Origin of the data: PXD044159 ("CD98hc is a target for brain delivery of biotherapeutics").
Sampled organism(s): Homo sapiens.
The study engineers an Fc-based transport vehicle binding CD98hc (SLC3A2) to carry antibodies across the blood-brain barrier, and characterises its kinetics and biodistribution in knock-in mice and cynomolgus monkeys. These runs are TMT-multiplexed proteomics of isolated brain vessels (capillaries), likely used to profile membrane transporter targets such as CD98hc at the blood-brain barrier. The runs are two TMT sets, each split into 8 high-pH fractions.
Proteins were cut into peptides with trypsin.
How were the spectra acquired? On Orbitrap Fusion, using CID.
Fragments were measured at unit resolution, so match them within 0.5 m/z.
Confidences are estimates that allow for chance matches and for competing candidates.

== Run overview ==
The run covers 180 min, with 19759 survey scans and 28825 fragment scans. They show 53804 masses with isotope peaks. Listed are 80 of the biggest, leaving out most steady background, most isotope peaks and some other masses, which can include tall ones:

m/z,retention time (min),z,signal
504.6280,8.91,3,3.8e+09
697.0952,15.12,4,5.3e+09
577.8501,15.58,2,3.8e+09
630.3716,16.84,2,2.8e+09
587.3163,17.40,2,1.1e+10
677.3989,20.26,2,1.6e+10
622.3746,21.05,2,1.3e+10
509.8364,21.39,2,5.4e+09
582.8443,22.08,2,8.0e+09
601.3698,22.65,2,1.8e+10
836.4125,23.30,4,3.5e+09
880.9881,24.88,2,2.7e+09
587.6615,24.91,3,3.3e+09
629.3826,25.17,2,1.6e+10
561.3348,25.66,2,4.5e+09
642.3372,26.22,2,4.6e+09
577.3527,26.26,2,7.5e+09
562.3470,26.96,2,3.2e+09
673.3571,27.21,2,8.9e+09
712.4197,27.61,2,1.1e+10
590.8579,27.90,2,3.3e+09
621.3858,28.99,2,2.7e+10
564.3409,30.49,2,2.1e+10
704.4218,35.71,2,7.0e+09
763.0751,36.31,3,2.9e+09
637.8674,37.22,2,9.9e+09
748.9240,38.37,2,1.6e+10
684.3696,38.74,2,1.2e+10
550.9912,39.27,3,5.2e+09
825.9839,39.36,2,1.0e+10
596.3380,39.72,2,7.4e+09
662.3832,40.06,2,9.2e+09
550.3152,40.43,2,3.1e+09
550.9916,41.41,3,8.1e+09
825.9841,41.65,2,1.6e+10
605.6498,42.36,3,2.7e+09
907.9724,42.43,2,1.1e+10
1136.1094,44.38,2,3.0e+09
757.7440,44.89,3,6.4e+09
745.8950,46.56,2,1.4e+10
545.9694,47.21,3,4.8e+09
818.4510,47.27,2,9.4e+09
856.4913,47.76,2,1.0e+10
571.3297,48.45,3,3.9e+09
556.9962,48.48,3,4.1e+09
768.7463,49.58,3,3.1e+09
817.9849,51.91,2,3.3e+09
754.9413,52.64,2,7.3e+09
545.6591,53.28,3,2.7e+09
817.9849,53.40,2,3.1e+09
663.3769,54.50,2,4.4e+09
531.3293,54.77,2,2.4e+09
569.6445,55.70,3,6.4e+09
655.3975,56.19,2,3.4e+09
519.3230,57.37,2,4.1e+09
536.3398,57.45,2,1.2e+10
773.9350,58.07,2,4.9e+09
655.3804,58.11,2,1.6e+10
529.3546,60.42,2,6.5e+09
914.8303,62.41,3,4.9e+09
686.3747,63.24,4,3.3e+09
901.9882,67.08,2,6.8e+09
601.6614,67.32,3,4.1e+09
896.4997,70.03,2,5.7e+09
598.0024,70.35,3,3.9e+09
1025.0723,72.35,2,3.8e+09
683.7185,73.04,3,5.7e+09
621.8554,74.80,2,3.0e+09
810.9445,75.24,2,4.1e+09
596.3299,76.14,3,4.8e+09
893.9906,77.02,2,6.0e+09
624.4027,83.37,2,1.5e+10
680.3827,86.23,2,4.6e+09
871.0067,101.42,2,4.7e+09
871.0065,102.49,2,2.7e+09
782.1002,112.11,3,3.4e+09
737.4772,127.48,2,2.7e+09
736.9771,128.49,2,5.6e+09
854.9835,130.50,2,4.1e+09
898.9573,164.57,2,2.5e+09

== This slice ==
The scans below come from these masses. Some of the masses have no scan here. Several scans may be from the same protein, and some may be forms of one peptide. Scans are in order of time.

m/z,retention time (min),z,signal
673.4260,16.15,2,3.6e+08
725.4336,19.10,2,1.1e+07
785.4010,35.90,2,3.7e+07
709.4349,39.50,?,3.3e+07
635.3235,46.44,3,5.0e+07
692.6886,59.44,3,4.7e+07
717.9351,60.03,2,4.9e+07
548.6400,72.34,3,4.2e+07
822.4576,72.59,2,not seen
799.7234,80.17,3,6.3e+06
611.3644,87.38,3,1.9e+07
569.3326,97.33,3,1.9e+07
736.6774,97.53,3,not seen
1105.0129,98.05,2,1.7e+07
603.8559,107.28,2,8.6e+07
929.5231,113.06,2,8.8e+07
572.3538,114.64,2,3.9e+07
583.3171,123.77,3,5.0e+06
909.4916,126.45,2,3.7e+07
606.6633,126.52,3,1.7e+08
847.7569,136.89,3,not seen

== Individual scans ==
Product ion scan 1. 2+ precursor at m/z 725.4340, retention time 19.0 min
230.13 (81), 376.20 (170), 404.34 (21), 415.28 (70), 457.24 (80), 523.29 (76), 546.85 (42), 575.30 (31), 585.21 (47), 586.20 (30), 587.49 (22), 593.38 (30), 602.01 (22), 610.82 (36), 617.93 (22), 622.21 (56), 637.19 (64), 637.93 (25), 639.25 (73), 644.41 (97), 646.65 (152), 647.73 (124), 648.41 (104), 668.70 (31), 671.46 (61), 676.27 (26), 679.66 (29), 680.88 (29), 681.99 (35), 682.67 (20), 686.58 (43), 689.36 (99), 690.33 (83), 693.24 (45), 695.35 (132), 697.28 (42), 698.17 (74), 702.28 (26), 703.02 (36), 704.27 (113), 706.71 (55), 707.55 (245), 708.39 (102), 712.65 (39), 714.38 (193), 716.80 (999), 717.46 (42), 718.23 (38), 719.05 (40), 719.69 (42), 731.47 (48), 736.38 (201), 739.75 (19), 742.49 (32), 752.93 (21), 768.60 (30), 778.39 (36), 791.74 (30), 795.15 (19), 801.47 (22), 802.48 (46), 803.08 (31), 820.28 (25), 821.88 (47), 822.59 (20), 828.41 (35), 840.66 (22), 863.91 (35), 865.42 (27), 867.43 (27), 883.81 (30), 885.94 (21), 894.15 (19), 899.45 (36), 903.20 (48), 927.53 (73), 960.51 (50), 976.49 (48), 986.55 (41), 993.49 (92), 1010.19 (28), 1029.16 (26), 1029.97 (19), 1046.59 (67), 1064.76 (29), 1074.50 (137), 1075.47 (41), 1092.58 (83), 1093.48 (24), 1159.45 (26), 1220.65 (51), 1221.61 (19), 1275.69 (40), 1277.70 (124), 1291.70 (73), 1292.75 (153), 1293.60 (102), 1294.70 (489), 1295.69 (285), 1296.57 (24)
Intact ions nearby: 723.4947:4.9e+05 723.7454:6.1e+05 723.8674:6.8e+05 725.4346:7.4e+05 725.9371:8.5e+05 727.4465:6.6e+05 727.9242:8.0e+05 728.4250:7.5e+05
Explained peaks: 376.20 is y1; 523.29 is y2; 736.38 is y4; 865.42 is y5; 993.49 is y6; 457.24 is b2; 585.21 is b3; 714.38 is b4; 828.41 is b5; 927.53 is b6; 1074.50 is b7; 976.49 is y6-NH3; 697.28 is b4-NH3; 899.45 is a6; 716.80 is prec-H2O++; 1075.47 is b7 isotope
Assignment: (+229.16)-ARQENVFK(+229.16)
Conf.: 0.99
From: Agrin (AGRN, O00468)

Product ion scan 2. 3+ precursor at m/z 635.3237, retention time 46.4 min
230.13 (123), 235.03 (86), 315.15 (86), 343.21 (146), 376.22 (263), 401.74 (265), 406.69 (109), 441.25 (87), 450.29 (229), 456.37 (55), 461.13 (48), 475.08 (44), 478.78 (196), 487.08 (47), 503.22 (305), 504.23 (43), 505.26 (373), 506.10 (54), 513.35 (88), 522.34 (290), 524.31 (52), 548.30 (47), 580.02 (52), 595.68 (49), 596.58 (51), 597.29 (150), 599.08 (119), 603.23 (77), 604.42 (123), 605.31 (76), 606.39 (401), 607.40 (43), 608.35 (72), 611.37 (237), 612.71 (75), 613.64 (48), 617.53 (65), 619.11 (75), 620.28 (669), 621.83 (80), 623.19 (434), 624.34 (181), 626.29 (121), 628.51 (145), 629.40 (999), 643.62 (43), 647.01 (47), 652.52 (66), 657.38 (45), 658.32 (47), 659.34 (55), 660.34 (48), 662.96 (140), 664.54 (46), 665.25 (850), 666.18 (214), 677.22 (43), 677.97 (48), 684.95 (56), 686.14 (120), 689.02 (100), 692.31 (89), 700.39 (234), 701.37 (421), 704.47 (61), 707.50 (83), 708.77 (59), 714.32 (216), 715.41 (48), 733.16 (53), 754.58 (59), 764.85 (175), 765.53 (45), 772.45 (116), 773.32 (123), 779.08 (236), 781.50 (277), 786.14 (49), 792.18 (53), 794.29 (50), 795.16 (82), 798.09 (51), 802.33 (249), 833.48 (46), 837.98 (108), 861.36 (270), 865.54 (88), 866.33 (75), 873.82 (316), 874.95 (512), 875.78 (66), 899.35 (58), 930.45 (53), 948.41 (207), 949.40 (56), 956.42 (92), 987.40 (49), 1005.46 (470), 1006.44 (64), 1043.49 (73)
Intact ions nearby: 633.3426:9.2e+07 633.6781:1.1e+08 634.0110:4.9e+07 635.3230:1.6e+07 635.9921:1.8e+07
Explained peaks: 376.22 is y1; 505.26 is y2; 665.25 is y3; 802.33 is y4; 401.74 is y4++; 899.35 is y5; 450.29 is y5++; 956.42 is y6; 478.78 is y6++; 1043.49 is y7; 522.34 is y7++; 701.37 is y11++; 781.50 is y12++; 343.21 is b1; 657.38 is b4; 714.32 is b5; 861.36 is b6; 948.41 is b7; 1005.46 is b8; 620.28 is b10++; 700.39 is b11++; 764.85 is b12++; 513.35 is y7-H2O++; 772.45 is y12-H2O++; 930.45 is b7-H2O; 987.40 is b8-H2O; 611.37 is b10-H2O++; 315.15 is a1; 503.22 is b2 or b8++; 629.40 is prec-H2O+++; 506.10 is y2 isotope; 666.18 is y3 isotope; 715.41 is b5 isotope; 949.40 is b7 isotope; 1006.44 is b8 isotope
Assignment: (+229.16)-LC(+57.02)PGGFSGPHC(+57.02)EK(+229.16)
Conf.: 0.99
From: Agrin (AGRN, O00468)

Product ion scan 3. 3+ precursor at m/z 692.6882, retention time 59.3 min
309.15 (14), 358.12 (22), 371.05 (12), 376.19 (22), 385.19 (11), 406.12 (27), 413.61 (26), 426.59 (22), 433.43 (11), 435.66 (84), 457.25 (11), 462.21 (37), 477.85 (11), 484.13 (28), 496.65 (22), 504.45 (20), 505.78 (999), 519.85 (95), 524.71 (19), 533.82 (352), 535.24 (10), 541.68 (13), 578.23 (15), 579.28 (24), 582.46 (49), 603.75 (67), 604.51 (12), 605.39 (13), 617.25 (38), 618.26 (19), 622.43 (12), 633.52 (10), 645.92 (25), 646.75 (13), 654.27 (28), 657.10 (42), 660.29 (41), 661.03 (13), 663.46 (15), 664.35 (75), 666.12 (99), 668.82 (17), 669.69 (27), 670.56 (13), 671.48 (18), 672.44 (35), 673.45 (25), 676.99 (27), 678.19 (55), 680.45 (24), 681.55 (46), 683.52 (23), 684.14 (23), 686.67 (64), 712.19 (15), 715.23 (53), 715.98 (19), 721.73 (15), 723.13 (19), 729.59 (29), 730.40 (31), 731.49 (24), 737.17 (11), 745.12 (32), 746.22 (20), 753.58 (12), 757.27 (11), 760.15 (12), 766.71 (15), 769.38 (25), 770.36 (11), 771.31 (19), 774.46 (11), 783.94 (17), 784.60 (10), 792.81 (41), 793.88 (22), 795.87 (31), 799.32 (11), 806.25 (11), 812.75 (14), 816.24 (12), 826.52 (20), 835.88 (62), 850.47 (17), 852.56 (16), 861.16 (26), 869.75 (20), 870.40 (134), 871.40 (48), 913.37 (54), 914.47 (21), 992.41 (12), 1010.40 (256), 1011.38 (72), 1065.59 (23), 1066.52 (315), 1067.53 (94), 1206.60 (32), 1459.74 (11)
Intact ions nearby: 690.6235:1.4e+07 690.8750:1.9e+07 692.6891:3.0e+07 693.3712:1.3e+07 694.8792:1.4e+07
Explained peaks: 406.12 is y3; 715.23 is y6; 358.12 is y6++; 913.37 is y8; 1010.40 is y9; 505.78 is y9++; 1206.60 is y11; 603.75 is y11++; 654.27 is y12++; 769.38 is b5; 870.40 is b6; 435.66 is b6++; 1066.52 is b8; 533.82 is b8++; 582.46 is b9++; 681.55 is b11++; 835.88 is b14++; 770.36 is b5 isotope; 914.47 is y8 isotope; 1011.38 is y9 isotope; 1067.53 is b8 isotope
Assignment: (+229.16)-PGTHFTPVPPTPPDAC(+57.02)R
Conf.: 0.99
From: Agrin (AGRN, O00468)

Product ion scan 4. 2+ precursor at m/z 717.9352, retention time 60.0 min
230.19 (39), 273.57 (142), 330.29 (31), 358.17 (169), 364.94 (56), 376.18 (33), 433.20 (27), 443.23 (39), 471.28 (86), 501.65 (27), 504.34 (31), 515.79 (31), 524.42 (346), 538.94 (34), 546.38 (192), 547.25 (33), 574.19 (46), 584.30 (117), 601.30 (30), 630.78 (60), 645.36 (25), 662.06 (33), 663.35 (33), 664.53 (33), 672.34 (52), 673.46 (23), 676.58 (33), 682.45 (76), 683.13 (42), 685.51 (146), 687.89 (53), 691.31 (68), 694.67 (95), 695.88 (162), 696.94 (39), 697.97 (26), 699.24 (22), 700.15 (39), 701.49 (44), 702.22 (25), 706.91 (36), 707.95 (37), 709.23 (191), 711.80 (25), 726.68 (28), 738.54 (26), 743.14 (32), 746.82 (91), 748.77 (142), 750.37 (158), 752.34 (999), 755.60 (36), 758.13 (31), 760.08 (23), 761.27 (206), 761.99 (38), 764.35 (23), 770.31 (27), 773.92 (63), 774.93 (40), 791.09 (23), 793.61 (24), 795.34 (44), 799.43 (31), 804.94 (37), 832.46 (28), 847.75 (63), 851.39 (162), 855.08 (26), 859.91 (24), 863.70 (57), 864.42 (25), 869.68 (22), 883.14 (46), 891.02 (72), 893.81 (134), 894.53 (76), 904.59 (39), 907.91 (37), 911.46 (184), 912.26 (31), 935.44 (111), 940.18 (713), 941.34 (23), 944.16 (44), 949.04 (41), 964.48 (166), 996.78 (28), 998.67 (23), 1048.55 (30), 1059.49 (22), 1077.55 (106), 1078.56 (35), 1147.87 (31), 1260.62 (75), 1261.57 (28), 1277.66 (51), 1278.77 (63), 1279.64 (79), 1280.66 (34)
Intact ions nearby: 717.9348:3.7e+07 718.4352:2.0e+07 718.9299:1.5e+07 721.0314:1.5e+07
Explained peaks: 524.42 is y4; 750.37 is y6; 851.39 is y7; 964.48 is y8; 1077.55 is y9; 358.17 is b1; 471.28 is b2; 584.30 is b3; 685.51 is b4; 911.46 is b6; 1048.55 is b7; 1260.62 is b9; 764.35 is b5-H2O; 894.53 is b6-NH3; 443.23 is a2; 1078.56 is y9 isotope; 1261.57 is b9 isotope
Assignment: (+229.16)-QLLTPEHVLR
Conf.: 0.99
From: Agrin (AGRN, O00468)

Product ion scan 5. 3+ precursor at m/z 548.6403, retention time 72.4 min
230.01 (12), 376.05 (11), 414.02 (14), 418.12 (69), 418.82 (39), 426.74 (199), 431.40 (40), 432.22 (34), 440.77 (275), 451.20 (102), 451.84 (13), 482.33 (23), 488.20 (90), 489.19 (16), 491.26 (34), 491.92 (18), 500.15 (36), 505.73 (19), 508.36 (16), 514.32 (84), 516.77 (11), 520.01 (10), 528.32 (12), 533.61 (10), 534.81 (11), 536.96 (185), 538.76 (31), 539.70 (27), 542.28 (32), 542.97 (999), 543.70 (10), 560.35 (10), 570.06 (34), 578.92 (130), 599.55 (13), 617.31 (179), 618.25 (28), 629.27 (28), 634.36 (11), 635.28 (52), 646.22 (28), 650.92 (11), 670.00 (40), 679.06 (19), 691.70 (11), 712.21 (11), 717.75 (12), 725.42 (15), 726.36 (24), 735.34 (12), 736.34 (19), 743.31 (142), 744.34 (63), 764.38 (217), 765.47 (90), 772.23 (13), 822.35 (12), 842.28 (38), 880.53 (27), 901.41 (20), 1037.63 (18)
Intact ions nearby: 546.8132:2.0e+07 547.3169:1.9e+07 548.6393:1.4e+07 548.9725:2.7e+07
Explained peaks: 488.20 is y4; 617.31 is y5; 764.38 is y6; 451.20 is y7++; 542.28 is b3; 629.27 is b4; 743.31 is b5; 880.53 is b6; 440.77 is b6++; 578.92 is b8++; 635.28 is b9++; 514.32 is a3 or b7++; 489.19 is y4 isotope; 618.25 is y5 isotope; 744.34 is b5 isotope; 765.47 is y6 isotope
Assignment: (+229.16)-ALQSNHFELSLR
Conf.: 0.99
From: Agrin (AGRN, O00468)

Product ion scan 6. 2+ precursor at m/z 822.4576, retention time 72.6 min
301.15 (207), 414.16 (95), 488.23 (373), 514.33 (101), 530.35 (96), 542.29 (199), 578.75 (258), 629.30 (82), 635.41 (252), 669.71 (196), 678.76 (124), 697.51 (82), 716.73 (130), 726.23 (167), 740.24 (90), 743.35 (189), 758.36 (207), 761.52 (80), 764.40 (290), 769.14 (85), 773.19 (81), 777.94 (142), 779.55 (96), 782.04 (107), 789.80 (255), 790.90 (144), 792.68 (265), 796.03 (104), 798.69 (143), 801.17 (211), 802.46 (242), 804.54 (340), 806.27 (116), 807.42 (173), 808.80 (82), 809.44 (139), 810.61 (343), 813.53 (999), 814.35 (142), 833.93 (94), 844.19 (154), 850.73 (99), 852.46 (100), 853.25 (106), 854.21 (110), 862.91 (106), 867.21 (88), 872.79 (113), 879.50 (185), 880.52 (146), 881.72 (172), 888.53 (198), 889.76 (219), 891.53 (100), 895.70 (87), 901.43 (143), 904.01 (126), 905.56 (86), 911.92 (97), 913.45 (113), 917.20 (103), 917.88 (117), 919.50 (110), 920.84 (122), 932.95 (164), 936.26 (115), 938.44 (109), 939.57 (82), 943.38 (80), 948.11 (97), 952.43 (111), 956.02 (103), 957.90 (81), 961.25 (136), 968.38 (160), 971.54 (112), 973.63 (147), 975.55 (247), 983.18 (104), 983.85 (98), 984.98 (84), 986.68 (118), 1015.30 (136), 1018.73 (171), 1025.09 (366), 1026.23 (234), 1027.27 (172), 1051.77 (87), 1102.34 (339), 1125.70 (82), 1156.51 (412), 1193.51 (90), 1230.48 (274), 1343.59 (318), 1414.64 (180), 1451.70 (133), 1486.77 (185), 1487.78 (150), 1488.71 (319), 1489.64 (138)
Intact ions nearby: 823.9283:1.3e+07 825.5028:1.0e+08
Same neutral mass as scan 5, at another charge and at about the same time. The peaks in common include scan 5's b3, b4, b5, y4 and y6.
Explained peaks: 488.23 is y4; 764.40 is y6; 901.43 is y7; 1102.34 is y9; 1230.48 is y10; 1343.59 is y11; 301.15 is b1; 414.16 is b2; 542.29 is b3; 629.30 is b4; 743.35 is b5; 1156.51 is b8; 726.23 is b5-NH3; 1451.70 is b11-H2O; 514.33 is a3; 813.53 is prec-H2O++
Assignment: (+229.16)-ALQSNHFELSLR
Conf.: 0.99
From: Agrin (AGRN, O00468)

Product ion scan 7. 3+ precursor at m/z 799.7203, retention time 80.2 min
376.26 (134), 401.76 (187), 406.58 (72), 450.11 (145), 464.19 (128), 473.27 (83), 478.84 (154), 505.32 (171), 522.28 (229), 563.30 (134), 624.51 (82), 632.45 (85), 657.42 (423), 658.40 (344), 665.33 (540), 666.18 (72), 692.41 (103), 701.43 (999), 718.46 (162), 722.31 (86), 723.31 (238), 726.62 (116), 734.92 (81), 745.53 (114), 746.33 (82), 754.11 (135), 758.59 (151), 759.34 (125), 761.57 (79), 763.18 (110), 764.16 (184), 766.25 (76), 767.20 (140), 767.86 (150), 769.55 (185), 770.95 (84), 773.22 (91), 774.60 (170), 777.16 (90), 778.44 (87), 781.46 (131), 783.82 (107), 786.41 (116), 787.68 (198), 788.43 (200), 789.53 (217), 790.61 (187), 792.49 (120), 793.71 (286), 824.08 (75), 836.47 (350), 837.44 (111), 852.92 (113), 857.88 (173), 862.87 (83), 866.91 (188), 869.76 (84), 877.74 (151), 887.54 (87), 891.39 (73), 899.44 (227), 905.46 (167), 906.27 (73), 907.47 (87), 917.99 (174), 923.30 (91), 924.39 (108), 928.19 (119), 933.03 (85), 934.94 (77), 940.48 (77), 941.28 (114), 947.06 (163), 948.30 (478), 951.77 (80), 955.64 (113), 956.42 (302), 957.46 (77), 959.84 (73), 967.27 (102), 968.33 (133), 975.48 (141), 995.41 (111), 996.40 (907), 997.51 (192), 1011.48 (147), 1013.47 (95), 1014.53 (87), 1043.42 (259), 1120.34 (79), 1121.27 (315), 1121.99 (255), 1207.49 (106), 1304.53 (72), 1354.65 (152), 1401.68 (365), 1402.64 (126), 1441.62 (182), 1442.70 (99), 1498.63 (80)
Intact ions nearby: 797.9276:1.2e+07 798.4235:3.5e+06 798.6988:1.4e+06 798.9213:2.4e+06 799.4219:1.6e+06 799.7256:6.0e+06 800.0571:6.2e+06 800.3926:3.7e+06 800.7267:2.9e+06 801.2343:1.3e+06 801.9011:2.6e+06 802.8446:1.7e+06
Compared with scan 2, the neutral mass is about 493.19 Da heavier. Recurring here: that scan's y2, y3, y5, y6, y6++, y7, y11++ and y12++. Shifted by that mass: that scan's b1 to 836.47 (b5 here), b5 to 1207.49 (b9 here), b6 to 1354.65 (b10 here), b7 to 1441.62 (b11 here), b8 to 1498.63 (b12 here).
Explained peaks: 376.26 is y1; 505.32 is y2; 665.33 is y3; 899.44 is y5; 956.42 is y6; 478.84 is y6++; 1043.42 is y7; 624.51 is y9++; 1304.53 is y10; 1401.68 is y11; 701.43 is y11++; 781.46 is y12++; 917.99 is y14++; 464.19 is b2; 563.30 is b3; 723.31 is b4; 836.47 is b5; 996.40 is b6; 1207.49 is b9; 1354.65 is b10; 1441.62 is b11; 1498.63 is b12; 866.91 is b14++; 947.06 is b15++; 1011.48 is b16++; 789.53 is b13-H2O++; 857.88 is b14-H2O++; 793.71 is prec-H2O+++; 666.18 is y3 isotope; 837.44 is b5 isotope; 957.46 is y6 isotope; 997.51 is b6 isotope; 1402.64 is y11 isotope; 1442.70 is b11 isotope
Assignment: (+229.16)-AYVC(+57.02)LC(+57.02)PGGFSGPHC(+57.02)EK(+229.16)
Conf.: 0.99
From: Agrin (AGRN, O00468)

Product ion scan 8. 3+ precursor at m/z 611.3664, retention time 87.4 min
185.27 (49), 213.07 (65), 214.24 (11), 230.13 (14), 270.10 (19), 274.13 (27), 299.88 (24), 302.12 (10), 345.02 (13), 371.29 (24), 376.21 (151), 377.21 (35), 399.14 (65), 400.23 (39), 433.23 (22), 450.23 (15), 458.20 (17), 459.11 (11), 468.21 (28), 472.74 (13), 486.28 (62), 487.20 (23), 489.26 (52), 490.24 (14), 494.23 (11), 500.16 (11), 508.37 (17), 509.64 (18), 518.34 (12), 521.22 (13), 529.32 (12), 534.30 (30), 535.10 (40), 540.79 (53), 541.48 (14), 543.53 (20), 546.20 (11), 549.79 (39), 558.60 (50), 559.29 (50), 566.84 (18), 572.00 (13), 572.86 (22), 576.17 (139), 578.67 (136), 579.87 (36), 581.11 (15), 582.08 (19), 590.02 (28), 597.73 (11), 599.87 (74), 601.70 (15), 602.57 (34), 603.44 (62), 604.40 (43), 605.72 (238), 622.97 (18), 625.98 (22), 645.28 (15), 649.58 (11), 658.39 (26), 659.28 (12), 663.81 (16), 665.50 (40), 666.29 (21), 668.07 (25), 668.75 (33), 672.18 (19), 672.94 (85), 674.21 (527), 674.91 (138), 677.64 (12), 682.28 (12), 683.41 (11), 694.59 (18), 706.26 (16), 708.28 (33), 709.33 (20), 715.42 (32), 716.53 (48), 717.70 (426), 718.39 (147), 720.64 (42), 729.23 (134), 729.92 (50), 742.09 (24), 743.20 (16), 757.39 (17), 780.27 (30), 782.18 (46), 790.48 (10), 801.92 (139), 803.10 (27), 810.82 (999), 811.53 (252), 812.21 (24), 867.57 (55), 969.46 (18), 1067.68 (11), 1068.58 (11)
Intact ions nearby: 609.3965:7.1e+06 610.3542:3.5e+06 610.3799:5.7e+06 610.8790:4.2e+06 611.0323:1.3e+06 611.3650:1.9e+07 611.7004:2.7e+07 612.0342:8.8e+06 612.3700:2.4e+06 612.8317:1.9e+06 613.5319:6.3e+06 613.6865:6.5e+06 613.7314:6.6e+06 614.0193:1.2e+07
Explained peaks: 376.21 is y1; 489.26 is y2; 603.44 is y3; 716.53 is y4; 576.17 is y8++; 674.21 is y10++; 717.70 is y11++; 810.82 is y13++; 578.67 is y14+++; 213.07 is b2; 399.14 is b4; 486.28 is b5; 729.23 is b14++; 468.21 is b5-H2O; 801.92 is y13-NH3++ or y13-H2O++; 377.21 is y1 isotope; 487.20 is b5 isotope; 490.24 is y2 isotope
Assignment: VLGESPVPHTVLNLK(+229.16)
Conf.: 0.99
From: a variant or close relative of Agrin (AGRN, O00468)

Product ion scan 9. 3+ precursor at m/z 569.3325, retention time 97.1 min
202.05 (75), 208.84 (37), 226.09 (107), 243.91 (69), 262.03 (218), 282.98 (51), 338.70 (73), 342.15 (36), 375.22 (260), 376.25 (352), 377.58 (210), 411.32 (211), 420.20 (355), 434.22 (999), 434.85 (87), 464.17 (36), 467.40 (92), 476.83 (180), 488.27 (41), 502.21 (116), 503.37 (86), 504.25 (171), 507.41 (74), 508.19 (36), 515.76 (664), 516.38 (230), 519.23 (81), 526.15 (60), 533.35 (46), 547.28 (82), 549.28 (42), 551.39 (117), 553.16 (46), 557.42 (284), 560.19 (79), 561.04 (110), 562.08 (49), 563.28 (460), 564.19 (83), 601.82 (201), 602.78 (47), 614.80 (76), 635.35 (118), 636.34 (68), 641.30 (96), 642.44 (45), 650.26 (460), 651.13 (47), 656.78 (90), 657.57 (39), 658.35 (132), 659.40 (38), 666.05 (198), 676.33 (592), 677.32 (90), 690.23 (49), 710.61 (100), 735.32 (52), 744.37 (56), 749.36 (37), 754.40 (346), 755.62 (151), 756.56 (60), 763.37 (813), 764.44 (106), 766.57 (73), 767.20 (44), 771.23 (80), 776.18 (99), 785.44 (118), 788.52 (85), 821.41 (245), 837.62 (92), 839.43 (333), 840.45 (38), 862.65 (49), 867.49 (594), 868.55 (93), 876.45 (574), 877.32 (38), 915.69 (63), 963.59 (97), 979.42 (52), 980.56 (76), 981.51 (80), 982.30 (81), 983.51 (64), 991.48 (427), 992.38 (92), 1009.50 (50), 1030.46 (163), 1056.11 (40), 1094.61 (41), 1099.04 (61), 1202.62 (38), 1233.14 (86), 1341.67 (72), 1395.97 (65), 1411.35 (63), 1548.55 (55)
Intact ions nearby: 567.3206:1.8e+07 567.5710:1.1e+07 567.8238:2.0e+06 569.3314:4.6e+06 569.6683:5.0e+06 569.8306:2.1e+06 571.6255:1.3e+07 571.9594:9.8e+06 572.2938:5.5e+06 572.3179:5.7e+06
Explained peaks: 376.25 is y1; 504.25 is y2; 676.33 is y4; 338.70 is y4++; 839.43 is y5; 420.20 is y5++; 476.83 is y6++; 533.35 is y7++; 710.61 is y11++; 641.30 is b5; 754.40 is b6; 377.58 is b6++; 867.49 is b7; 434.22 is b7++; 1030.46 is b8; 515.76 is b8++; 1202.62 is b10; 601.82 is b10++; 666.05 is b11++; 658.35 is y4-H2O; 821.41 is y5-H2O; 656.78 is b11-H2O++; 563.28 is prec-H2O+++; 642.44 is b5 isotope; 677.32 is y4 isotope; 840.45 is y5 isotope; 868.55 is b7 isotope
Assignment: (+229.16)-GPSGLLLYN(+0.98)GQK(+229.16)
Conf.: 0.98
From: Agrin (AGRN, O00468)

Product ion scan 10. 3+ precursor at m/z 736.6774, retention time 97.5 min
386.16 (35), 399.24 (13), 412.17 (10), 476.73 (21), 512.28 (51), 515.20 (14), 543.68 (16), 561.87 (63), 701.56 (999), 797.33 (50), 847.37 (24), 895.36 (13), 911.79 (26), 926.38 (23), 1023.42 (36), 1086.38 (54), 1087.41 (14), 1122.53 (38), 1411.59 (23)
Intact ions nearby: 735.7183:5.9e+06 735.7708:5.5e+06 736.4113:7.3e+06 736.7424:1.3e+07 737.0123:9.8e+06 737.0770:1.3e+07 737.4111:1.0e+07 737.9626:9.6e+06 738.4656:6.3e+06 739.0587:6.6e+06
Explained peaks: 386.16 is y4; 515.20 is y5; 797.33 is y8; 926.38 is y9; 1086.38 is y10; 895.36 is b6; 476.73 is b7++; 1023.42 is b8; 512.28 is b8++; 1122.53 is b9; 561.87 is b9++; 1411.59 is b11; 847.37 is b14++; 911.79 is b15++; 1087.41 is y10 isotope
Assignment: (+229.16)-GMLC(+57.02)GFGAVC(+57.02)EPNAEGPGR
Conf.: 0.90
From: Agrin (AGRN, O00468)

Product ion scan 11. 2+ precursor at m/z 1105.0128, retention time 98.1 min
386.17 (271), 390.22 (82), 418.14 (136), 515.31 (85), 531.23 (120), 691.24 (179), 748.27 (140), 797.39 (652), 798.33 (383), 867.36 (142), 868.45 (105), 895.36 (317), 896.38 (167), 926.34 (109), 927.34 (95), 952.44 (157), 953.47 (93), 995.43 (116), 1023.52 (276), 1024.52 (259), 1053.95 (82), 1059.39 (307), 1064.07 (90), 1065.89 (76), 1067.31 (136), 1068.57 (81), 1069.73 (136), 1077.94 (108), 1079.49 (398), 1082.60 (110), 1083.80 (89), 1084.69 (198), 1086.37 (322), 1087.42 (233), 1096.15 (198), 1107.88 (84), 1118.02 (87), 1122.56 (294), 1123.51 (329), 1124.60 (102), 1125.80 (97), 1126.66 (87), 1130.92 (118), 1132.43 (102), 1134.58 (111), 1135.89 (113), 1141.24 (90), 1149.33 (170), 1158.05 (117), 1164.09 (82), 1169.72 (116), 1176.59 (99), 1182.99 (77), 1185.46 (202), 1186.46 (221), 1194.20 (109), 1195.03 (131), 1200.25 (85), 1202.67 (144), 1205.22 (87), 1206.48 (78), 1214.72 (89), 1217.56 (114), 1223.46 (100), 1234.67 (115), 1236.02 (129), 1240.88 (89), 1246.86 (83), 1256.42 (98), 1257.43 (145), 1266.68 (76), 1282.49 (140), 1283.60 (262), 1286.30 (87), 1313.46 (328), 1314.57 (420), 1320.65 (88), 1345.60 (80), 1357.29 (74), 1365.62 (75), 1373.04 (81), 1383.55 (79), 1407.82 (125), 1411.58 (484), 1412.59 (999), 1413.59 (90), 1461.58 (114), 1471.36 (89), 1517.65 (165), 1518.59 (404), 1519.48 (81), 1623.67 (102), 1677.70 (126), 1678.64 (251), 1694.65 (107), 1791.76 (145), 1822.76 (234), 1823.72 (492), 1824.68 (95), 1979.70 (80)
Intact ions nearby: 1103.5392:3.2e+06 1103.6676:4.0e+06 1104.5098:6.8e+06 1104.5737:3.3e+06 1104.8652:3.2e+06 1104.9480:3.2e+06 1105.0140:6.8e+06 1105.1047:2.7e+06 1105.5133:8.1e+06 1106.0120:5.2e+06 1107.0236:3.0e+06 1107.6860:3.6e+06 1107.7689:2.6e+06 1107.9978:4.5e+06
Explained peaks: 386.17 is y4; 515.31 is y5; 927.34 is y9; 1087.42 is y10; 1186.46 is y11; 1257.43 is y12; 1314.57 is y13; 1461.58 is y14; 1518.59 is y15; 1678.64 is y16; 1791.76 is y17; 418.14 is b2; 531.23 is b3; 691.24 is b4; 748.27 is b5; 895.36 is b6; 952.44 is b7; 1023.52 is b8; 1122.56 is b9; 1282.49 is b10; 1411.58 is b11; 1623.67 is b13; 1694.65 is b14; 1823.72 is b15; 1677.70 is b14-NH3; 390.22 is a2; 867.36 is a6; 995.43 is a8; 1383.55 is a11; 1096.15 is prec-H2O++; 953.47 is b7 isotope; 1519.48 is y15 isotope; 1824.68 is b15 isotope
Assignment: (+229.16)-GMLC(+57.02)GFGAVC(+57.02)EPN(+0.98)AEGPGR
Conf.: 0.45
From: Agrin (AGRN, O00468), if the peptide is right

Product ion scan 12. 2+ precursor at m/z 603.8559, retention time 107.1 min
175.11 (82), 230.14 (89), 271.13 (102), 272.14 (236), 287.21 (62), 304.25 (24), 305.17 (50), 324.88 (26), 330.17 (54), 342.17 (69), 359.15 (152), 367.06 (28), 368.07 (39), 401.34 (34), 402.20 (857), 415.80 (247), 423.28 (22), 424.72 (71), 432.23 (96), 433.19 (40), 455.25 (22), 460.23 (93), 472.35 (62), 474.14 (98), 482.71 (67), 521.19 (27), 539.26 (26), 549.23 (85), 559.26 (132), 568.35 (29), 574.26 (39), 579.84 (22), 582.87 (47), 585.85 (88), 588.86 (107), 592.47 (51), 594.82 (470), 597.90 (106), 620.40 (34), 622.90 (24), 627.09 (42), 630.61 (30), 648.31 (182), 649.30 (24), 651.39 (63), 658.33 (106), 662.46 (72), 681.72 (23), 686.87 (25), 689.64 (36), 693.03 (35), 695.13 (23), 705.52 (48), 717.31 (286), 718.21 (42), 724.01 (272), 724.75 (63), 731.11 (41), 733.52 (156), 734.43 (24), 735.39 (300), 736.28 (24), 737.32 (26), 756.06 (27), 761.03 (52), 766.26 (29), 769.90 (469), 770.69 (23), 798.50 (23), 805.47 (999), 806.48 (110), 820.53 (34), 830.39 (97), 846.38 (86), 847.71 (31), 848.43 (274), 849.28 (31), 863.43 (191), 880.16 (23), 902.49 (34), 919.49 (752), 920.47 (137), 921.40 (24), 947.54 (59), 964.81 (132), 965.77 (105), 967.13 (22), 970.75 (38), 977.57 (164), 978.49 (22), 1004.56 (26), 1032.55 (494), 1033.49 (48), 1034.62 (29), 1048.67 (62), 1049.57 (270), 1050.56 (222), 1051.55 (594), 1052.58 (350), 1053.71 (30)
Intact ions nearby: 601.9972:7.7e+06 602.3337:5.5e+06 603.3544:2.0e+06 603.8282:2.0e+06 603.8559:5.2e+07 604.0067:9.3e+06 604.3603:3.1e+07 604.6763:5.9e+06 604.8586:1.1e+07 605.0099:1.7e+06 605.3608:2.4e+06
Explained peaks: 175.11 is y1; 359.15 is y3; 472.35 is y4; 559.26 is y5; 658.33 is y6; 805.47 is y7; 920.47 is y8; 287.21 is b1; 402.20 is b2; 549.23 is b3; 648.31 is b4; 735.39 is b5; 848.43 is b6; 919.49 is b7; 1032.55 is b8; 342.17 is y3-NH3; 455.25 is y4-NH3; 717.31 is b5-H2O; 830.39 is b6-H2O; 521.19 is a3; 1004.56 is a8; 271.13 is y2-NH3 or y5-H2O++; 594.82 is prec-H2O++; 649.30 is b4 isotope; 718.21 is b5-H2O isotope; 736.28 is b5 isotope; 806.48 is y7 isotope; 849.28 is b6 isotope; 921.40 is y8 isotope; 1033.49 is b8 isotope
Assignment: (+229.16)-GDFVSLALR
Conf.: 0.99
From: Agrin (AGRN, O00468)

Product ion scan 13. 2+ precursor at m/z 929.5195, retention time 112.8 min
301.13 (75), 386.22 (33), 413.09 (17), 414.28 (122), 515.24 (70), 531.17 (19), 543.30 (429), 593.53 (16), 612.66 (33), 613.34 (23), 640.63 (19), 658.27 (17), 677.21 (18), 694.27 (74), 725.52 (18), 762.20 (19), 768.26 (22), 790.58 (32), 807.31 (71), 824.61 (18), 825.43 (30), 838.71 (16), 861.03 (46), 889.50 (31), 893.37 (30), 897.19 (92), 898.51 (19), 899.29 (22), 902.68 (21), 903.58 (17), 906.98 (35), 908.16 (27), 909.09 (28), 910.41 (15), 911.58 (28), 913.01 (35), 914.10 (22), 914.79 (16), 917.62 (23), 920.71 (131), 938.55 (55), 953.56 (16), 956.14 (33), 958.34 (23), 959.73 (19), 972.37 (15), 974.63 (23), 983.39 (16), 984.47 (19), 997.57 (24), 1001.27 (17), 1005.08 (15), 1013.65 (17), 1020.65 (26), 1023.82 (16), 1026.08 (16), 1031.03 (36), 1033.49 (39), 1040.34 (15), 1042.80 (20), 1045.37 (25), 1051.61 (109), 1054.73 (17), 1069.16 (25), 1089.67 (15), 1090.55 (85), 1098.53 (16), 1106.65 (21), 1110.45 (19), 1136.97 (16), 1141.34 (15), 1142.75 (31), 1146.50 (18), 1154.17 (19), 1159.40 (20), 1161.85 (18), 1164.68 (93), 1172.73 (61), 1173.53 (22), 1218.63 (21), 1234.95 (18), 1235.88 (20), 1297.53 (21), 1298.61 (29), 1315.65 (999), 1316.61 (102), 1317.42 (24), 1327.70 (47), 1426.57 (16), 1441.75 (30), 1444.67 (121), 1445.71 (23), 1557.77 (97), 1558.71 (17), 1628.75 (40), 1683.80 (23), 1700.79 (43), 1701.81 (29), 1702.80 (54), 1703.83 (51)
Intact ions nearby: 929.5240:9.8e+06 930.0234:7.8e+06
Explained peaks: 531.17 is y5; 694.27 is y6; 1090.55 is y10; 1218.63 is y11; 1315.65 is y12; 1444.67 is y13; 1557.77 is y14; 301.13 is b1; 414.28 is b2; 543.30 is b3; 768.26 is b5; 825.43 is b6; 938.55 is b7; 1051.61 is b8; 1164.68 is b9; 1327.70 is b10; 1441.75 is b11; 1683.80 is b14; 1298.61 is y12-NH3; 386.22 is a2; 515.24 is a3; 920.71 is prec-H2O++; 1316.61 is y12 isotope; 1445.71 is y13 isotope; 1558.71 is y14 isotope
Assignment: (+229.16)-ALEPQGLLLYNGNAR
Conf.: 0.99
From: Agrin (AGRN, O00468)

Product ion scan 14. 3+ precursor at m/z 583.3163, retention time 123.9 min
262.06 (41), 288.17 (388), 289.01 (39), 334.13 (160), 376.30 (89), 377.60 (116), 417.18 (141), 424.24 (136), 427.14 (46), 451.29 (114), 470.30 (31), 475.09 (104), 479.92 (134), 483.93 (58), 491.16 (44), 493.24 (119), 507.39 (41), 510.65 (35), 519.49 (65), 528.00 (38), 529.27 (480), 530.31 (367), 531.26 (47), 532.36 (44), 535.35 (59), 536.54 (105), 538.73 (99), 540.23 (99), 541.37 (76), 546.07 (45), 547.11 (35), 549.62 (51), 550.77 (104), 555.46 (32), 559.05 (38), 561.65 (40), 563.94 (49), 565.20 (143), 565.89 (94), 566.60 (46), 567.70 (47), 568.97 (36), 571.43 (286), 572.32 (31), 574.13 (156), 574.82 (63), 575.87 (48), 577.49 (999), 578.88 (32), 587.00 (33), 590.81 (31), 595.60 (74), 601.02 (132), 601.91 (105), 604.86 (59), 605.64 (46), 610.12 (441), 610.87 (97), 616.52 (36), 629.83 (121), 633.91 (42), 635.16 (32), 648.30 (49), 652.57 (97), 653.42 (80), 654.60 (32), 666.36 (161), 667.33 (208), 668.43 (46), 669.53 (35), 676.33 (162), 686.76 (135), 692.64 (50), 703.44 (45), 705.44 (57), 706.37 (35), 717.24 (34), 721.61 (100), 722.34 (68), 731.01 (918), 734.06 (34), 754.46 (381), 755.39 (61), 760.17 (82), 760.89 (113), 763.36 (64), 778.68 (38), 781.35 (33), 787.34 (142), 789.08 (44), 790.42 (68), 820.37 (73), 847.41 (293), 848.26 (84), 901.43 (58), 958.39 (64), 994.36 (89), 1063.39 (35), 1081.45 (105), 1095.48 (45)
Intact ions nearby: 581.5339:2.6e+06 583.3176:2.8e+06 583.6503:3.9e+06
Explained peaks: 288.17 is y2; 417.18 is y3; 530.31 is y4; 667.33 is y5; 334.13 is y5++; 754.46 is y6; 377.60 is y6++; 901.43 is y7; 451.29 is y7++; 958.39 is y8; 479.92 is y8++; 703.44 is y12++; 529.27 is b3; 676.33 is b4; 790.42 is b5; 847.41 is b6; 424.24 is b6++; 994.36 is b7; 1081.45 is b8; 666.36 is b10++; 731.01 is b11++; 787.34 is b12++; 610.12 is b9++ or y10++; 577.49 is prec-H2O+++; 531.26 is y4 isotope; 668.43 is y5 isotope; 755.39 is y6 isotope; 848.26 is b6 isotope
Assignment: (+229.16)-LADFNGFSHLELR
Conf.: 0.99
From: Agrin (AGRN, O00468)

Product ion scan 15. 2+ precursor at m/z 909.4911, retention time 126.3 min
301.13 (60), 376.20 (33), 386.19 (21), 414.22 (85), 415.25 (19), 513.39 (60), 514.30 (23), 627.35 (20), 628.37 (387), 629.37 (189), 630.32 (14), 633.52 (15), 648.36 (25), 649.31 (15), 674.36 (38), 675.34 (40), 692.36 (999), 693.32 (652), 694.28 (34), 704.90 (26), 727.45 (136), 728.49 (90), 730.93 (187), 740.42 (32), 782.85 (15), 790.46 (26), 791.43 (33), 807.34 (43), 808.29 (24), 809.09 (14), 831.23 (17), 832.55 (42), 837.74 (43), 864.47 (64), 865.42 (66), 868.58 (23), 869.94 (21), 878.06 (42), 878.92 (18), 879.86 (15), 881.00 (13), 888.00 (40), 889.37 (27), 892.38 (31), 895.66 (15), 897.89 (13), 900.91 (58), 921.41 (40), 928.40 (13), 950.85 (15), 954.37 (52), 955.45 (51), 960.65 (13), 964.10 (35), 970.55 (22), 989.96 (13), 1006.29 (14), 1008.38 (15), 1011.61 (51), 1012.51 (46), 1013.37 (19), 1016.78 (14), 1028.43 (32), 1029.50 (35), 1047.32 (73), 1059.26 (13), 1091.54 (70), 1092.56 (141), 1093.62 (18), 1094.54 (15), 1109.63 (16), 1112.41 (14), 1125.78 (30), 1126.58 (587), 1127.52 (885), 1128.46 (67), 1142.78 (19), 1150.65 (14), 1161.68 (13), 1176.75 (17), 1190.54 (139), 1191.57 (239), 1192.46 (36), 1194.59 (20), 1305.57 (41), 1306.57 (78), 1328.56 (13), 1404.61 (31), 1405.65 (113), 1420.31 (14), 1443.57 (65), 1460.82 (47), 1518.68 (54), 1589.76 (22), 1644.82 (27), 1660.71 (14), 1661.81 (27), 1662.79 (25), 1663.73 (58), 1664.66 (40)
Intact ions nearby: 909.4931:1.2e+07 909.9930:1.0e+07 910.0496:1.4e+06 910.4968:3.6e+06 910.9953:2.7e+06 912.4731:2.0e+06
Explained peaks: 692.36 is y6; 807.34 is y7; 954.37 is y8; 1091.54 is y9; 1190.54 is y10; 1305.57 is y11; 1404.61 is y12; 301.13 is b1; 414.22 is b2; 513.39 is b3; 628.37 is b4; 727.45 is b5; 864.47 is b6; 1011.61 is b7; 1126.58 is b8; 376.20 is y3-NH3; 674.36 is y6-H2O; 675.34 is y6-NH3; 386.19 is a2; 415.25 is b2 isotope; 514.30 is b3 isotope; 629.37 is b4 isotope; 808.29 is y7 isotope
Assignment: (+229.16)-AIVDVHFDPTTAFR
Conf.: 0.99
From: Agrin (AGRN, O00468)

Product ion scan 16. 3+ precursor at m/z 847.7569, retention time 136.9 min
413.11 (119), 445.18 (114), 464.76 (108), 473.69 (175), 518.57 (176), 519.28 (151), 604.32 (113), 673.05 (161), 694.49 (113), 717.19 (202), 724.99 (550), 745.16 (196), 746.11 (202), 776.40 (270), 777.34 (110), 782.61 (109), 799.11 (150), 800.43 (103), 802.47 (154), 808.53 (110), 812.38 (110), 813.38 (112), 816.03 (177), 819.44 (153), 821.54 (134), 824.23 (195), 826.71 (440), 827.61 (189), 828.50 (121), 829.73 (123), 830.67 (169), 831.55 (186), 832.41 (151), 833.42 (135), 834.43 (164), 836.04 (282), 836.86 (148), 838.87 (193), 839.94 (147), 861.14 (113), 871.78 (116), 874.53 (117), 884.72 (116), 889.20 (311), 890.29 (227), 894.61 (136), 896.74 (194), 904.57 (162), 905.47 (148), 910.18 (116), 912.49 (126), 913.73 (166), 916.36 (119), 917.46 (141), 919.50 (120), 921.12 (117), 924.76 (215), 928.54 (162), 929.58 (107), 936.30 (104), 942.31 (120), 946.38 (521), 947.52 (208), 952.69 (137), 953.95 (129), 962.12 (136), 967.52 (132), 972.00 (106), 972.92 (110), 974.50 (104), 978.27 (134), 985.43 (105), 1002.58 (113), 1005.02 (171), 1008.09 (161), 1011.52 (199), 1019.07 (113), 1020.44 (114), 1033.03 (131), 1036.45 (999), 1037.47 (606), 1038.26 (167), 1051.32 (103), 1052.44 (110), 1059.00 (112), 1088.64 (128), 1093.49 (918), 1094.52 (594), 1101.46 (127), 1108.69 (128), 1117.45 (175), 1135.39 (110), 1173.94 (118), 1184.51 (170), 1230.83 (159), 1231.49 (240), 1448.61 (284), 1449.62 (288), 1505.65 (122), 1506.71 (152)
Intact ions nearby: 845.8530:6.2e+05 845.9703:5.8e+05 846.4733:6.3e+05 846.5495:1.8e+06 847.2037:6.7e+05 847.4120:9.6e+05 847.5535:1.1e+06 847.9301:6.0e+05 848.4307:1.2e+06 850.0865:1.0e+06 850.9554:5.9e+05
Explained peaks: 1036.45 is y8; 1135.39 is y9; 1448.61 is y12; 724.99 is y12++; 826.71 is y14++; 776.40 is b5; 946.38 is b7; 1093.49 is b8; 1505.65 is b12; 952.69 is b16++; 1117.45 is y9-H2O; 777.34 is b5 isotope; 947.52 is b7 isotope; 1037.47 is y8 isotope; 1094.52 is b8 isotope; 1449.62 is y12 isotope
Assignment: (+229.16)-VVC(+57.02)GMLGFPSEVPVDSHYYR
Conf.: 0.90
From: Lysyl oxidase homolog 4 (LOXL4, Q96JB6)

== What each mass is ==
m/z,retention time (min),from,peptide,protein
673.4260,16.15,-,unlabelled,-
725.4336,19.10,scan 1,(+229.16)-ARQENVFK(+229.16),AGRN
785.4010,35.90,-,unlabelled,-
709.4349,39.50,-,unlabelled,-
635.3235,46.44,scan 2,(+229.16)-LC(+57.02)PGGFSGPHC(+57.02)EK(+229.16),AGRN
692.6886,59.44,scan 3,(+229.16)-PGTHFTPVPPTPPDAC(+57.02)R,AGRN
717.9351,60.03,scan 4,(+229.16)-QLLTPEHVLR,AGRN
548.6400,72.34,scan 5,(+229.16)-ALQSNHFELSLR,AGRN
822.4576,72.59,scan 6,(+229.16)-ALQSNHFELSLR,AGRN
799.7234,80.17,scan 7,(+229.16)-AYVC(+57.02)LC(+57.02)PGGFSGPHC(+57.02)EK(+229.16),AGRN
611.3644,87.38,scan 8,VLGESPVPHTVLNLK(+229.16),a variant or close relative of AGRN
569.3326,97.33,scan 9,(+229.16)-GPSGLLLYN(+0.98)GQK(+229.16),AGRN
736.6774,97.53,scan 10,(+229.16)-GMLC(+57.02)GFGAVC(+57.02)EPNAEGPGR,AGRN
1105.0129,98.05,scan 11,(+229.16)-GMLC(+57.02)GFGAVC(+57.02)EPN(+0.98)AEGPGR (only a guess),"AGRN, if the peptide is right"
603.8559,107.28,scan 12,(+229.16)-GDFVSLALR,AGRN
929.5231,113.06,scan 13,(+229.16)-ALEPQGLLLYNGNAR,AGRN
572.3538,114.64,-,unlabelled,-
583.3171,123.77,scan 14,(+229.16)-LADFNGFSHLELR,AGRN
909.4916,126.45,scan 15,(+229.16)-AIVDVHFDPTTAFR,AGRN
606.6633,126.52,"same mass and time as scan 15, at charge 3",(+229.16)-AIVDVHFDPTTAFR,AGRN
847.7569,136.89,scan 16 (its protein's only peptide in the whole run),(+229.16)-VVC(+57.02)GMLGFPSEVPVDSHYYR,LOXL4 (rests on one peptide)

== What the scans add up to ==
- Scans 1, 2, 3, 4, 5, 6, 7, 8, 9, 10, 12, 13, 14 and 15: 13 peptides of Agrin (AGRN, O00468) or of its close relatives. Scan 11 may belong here too.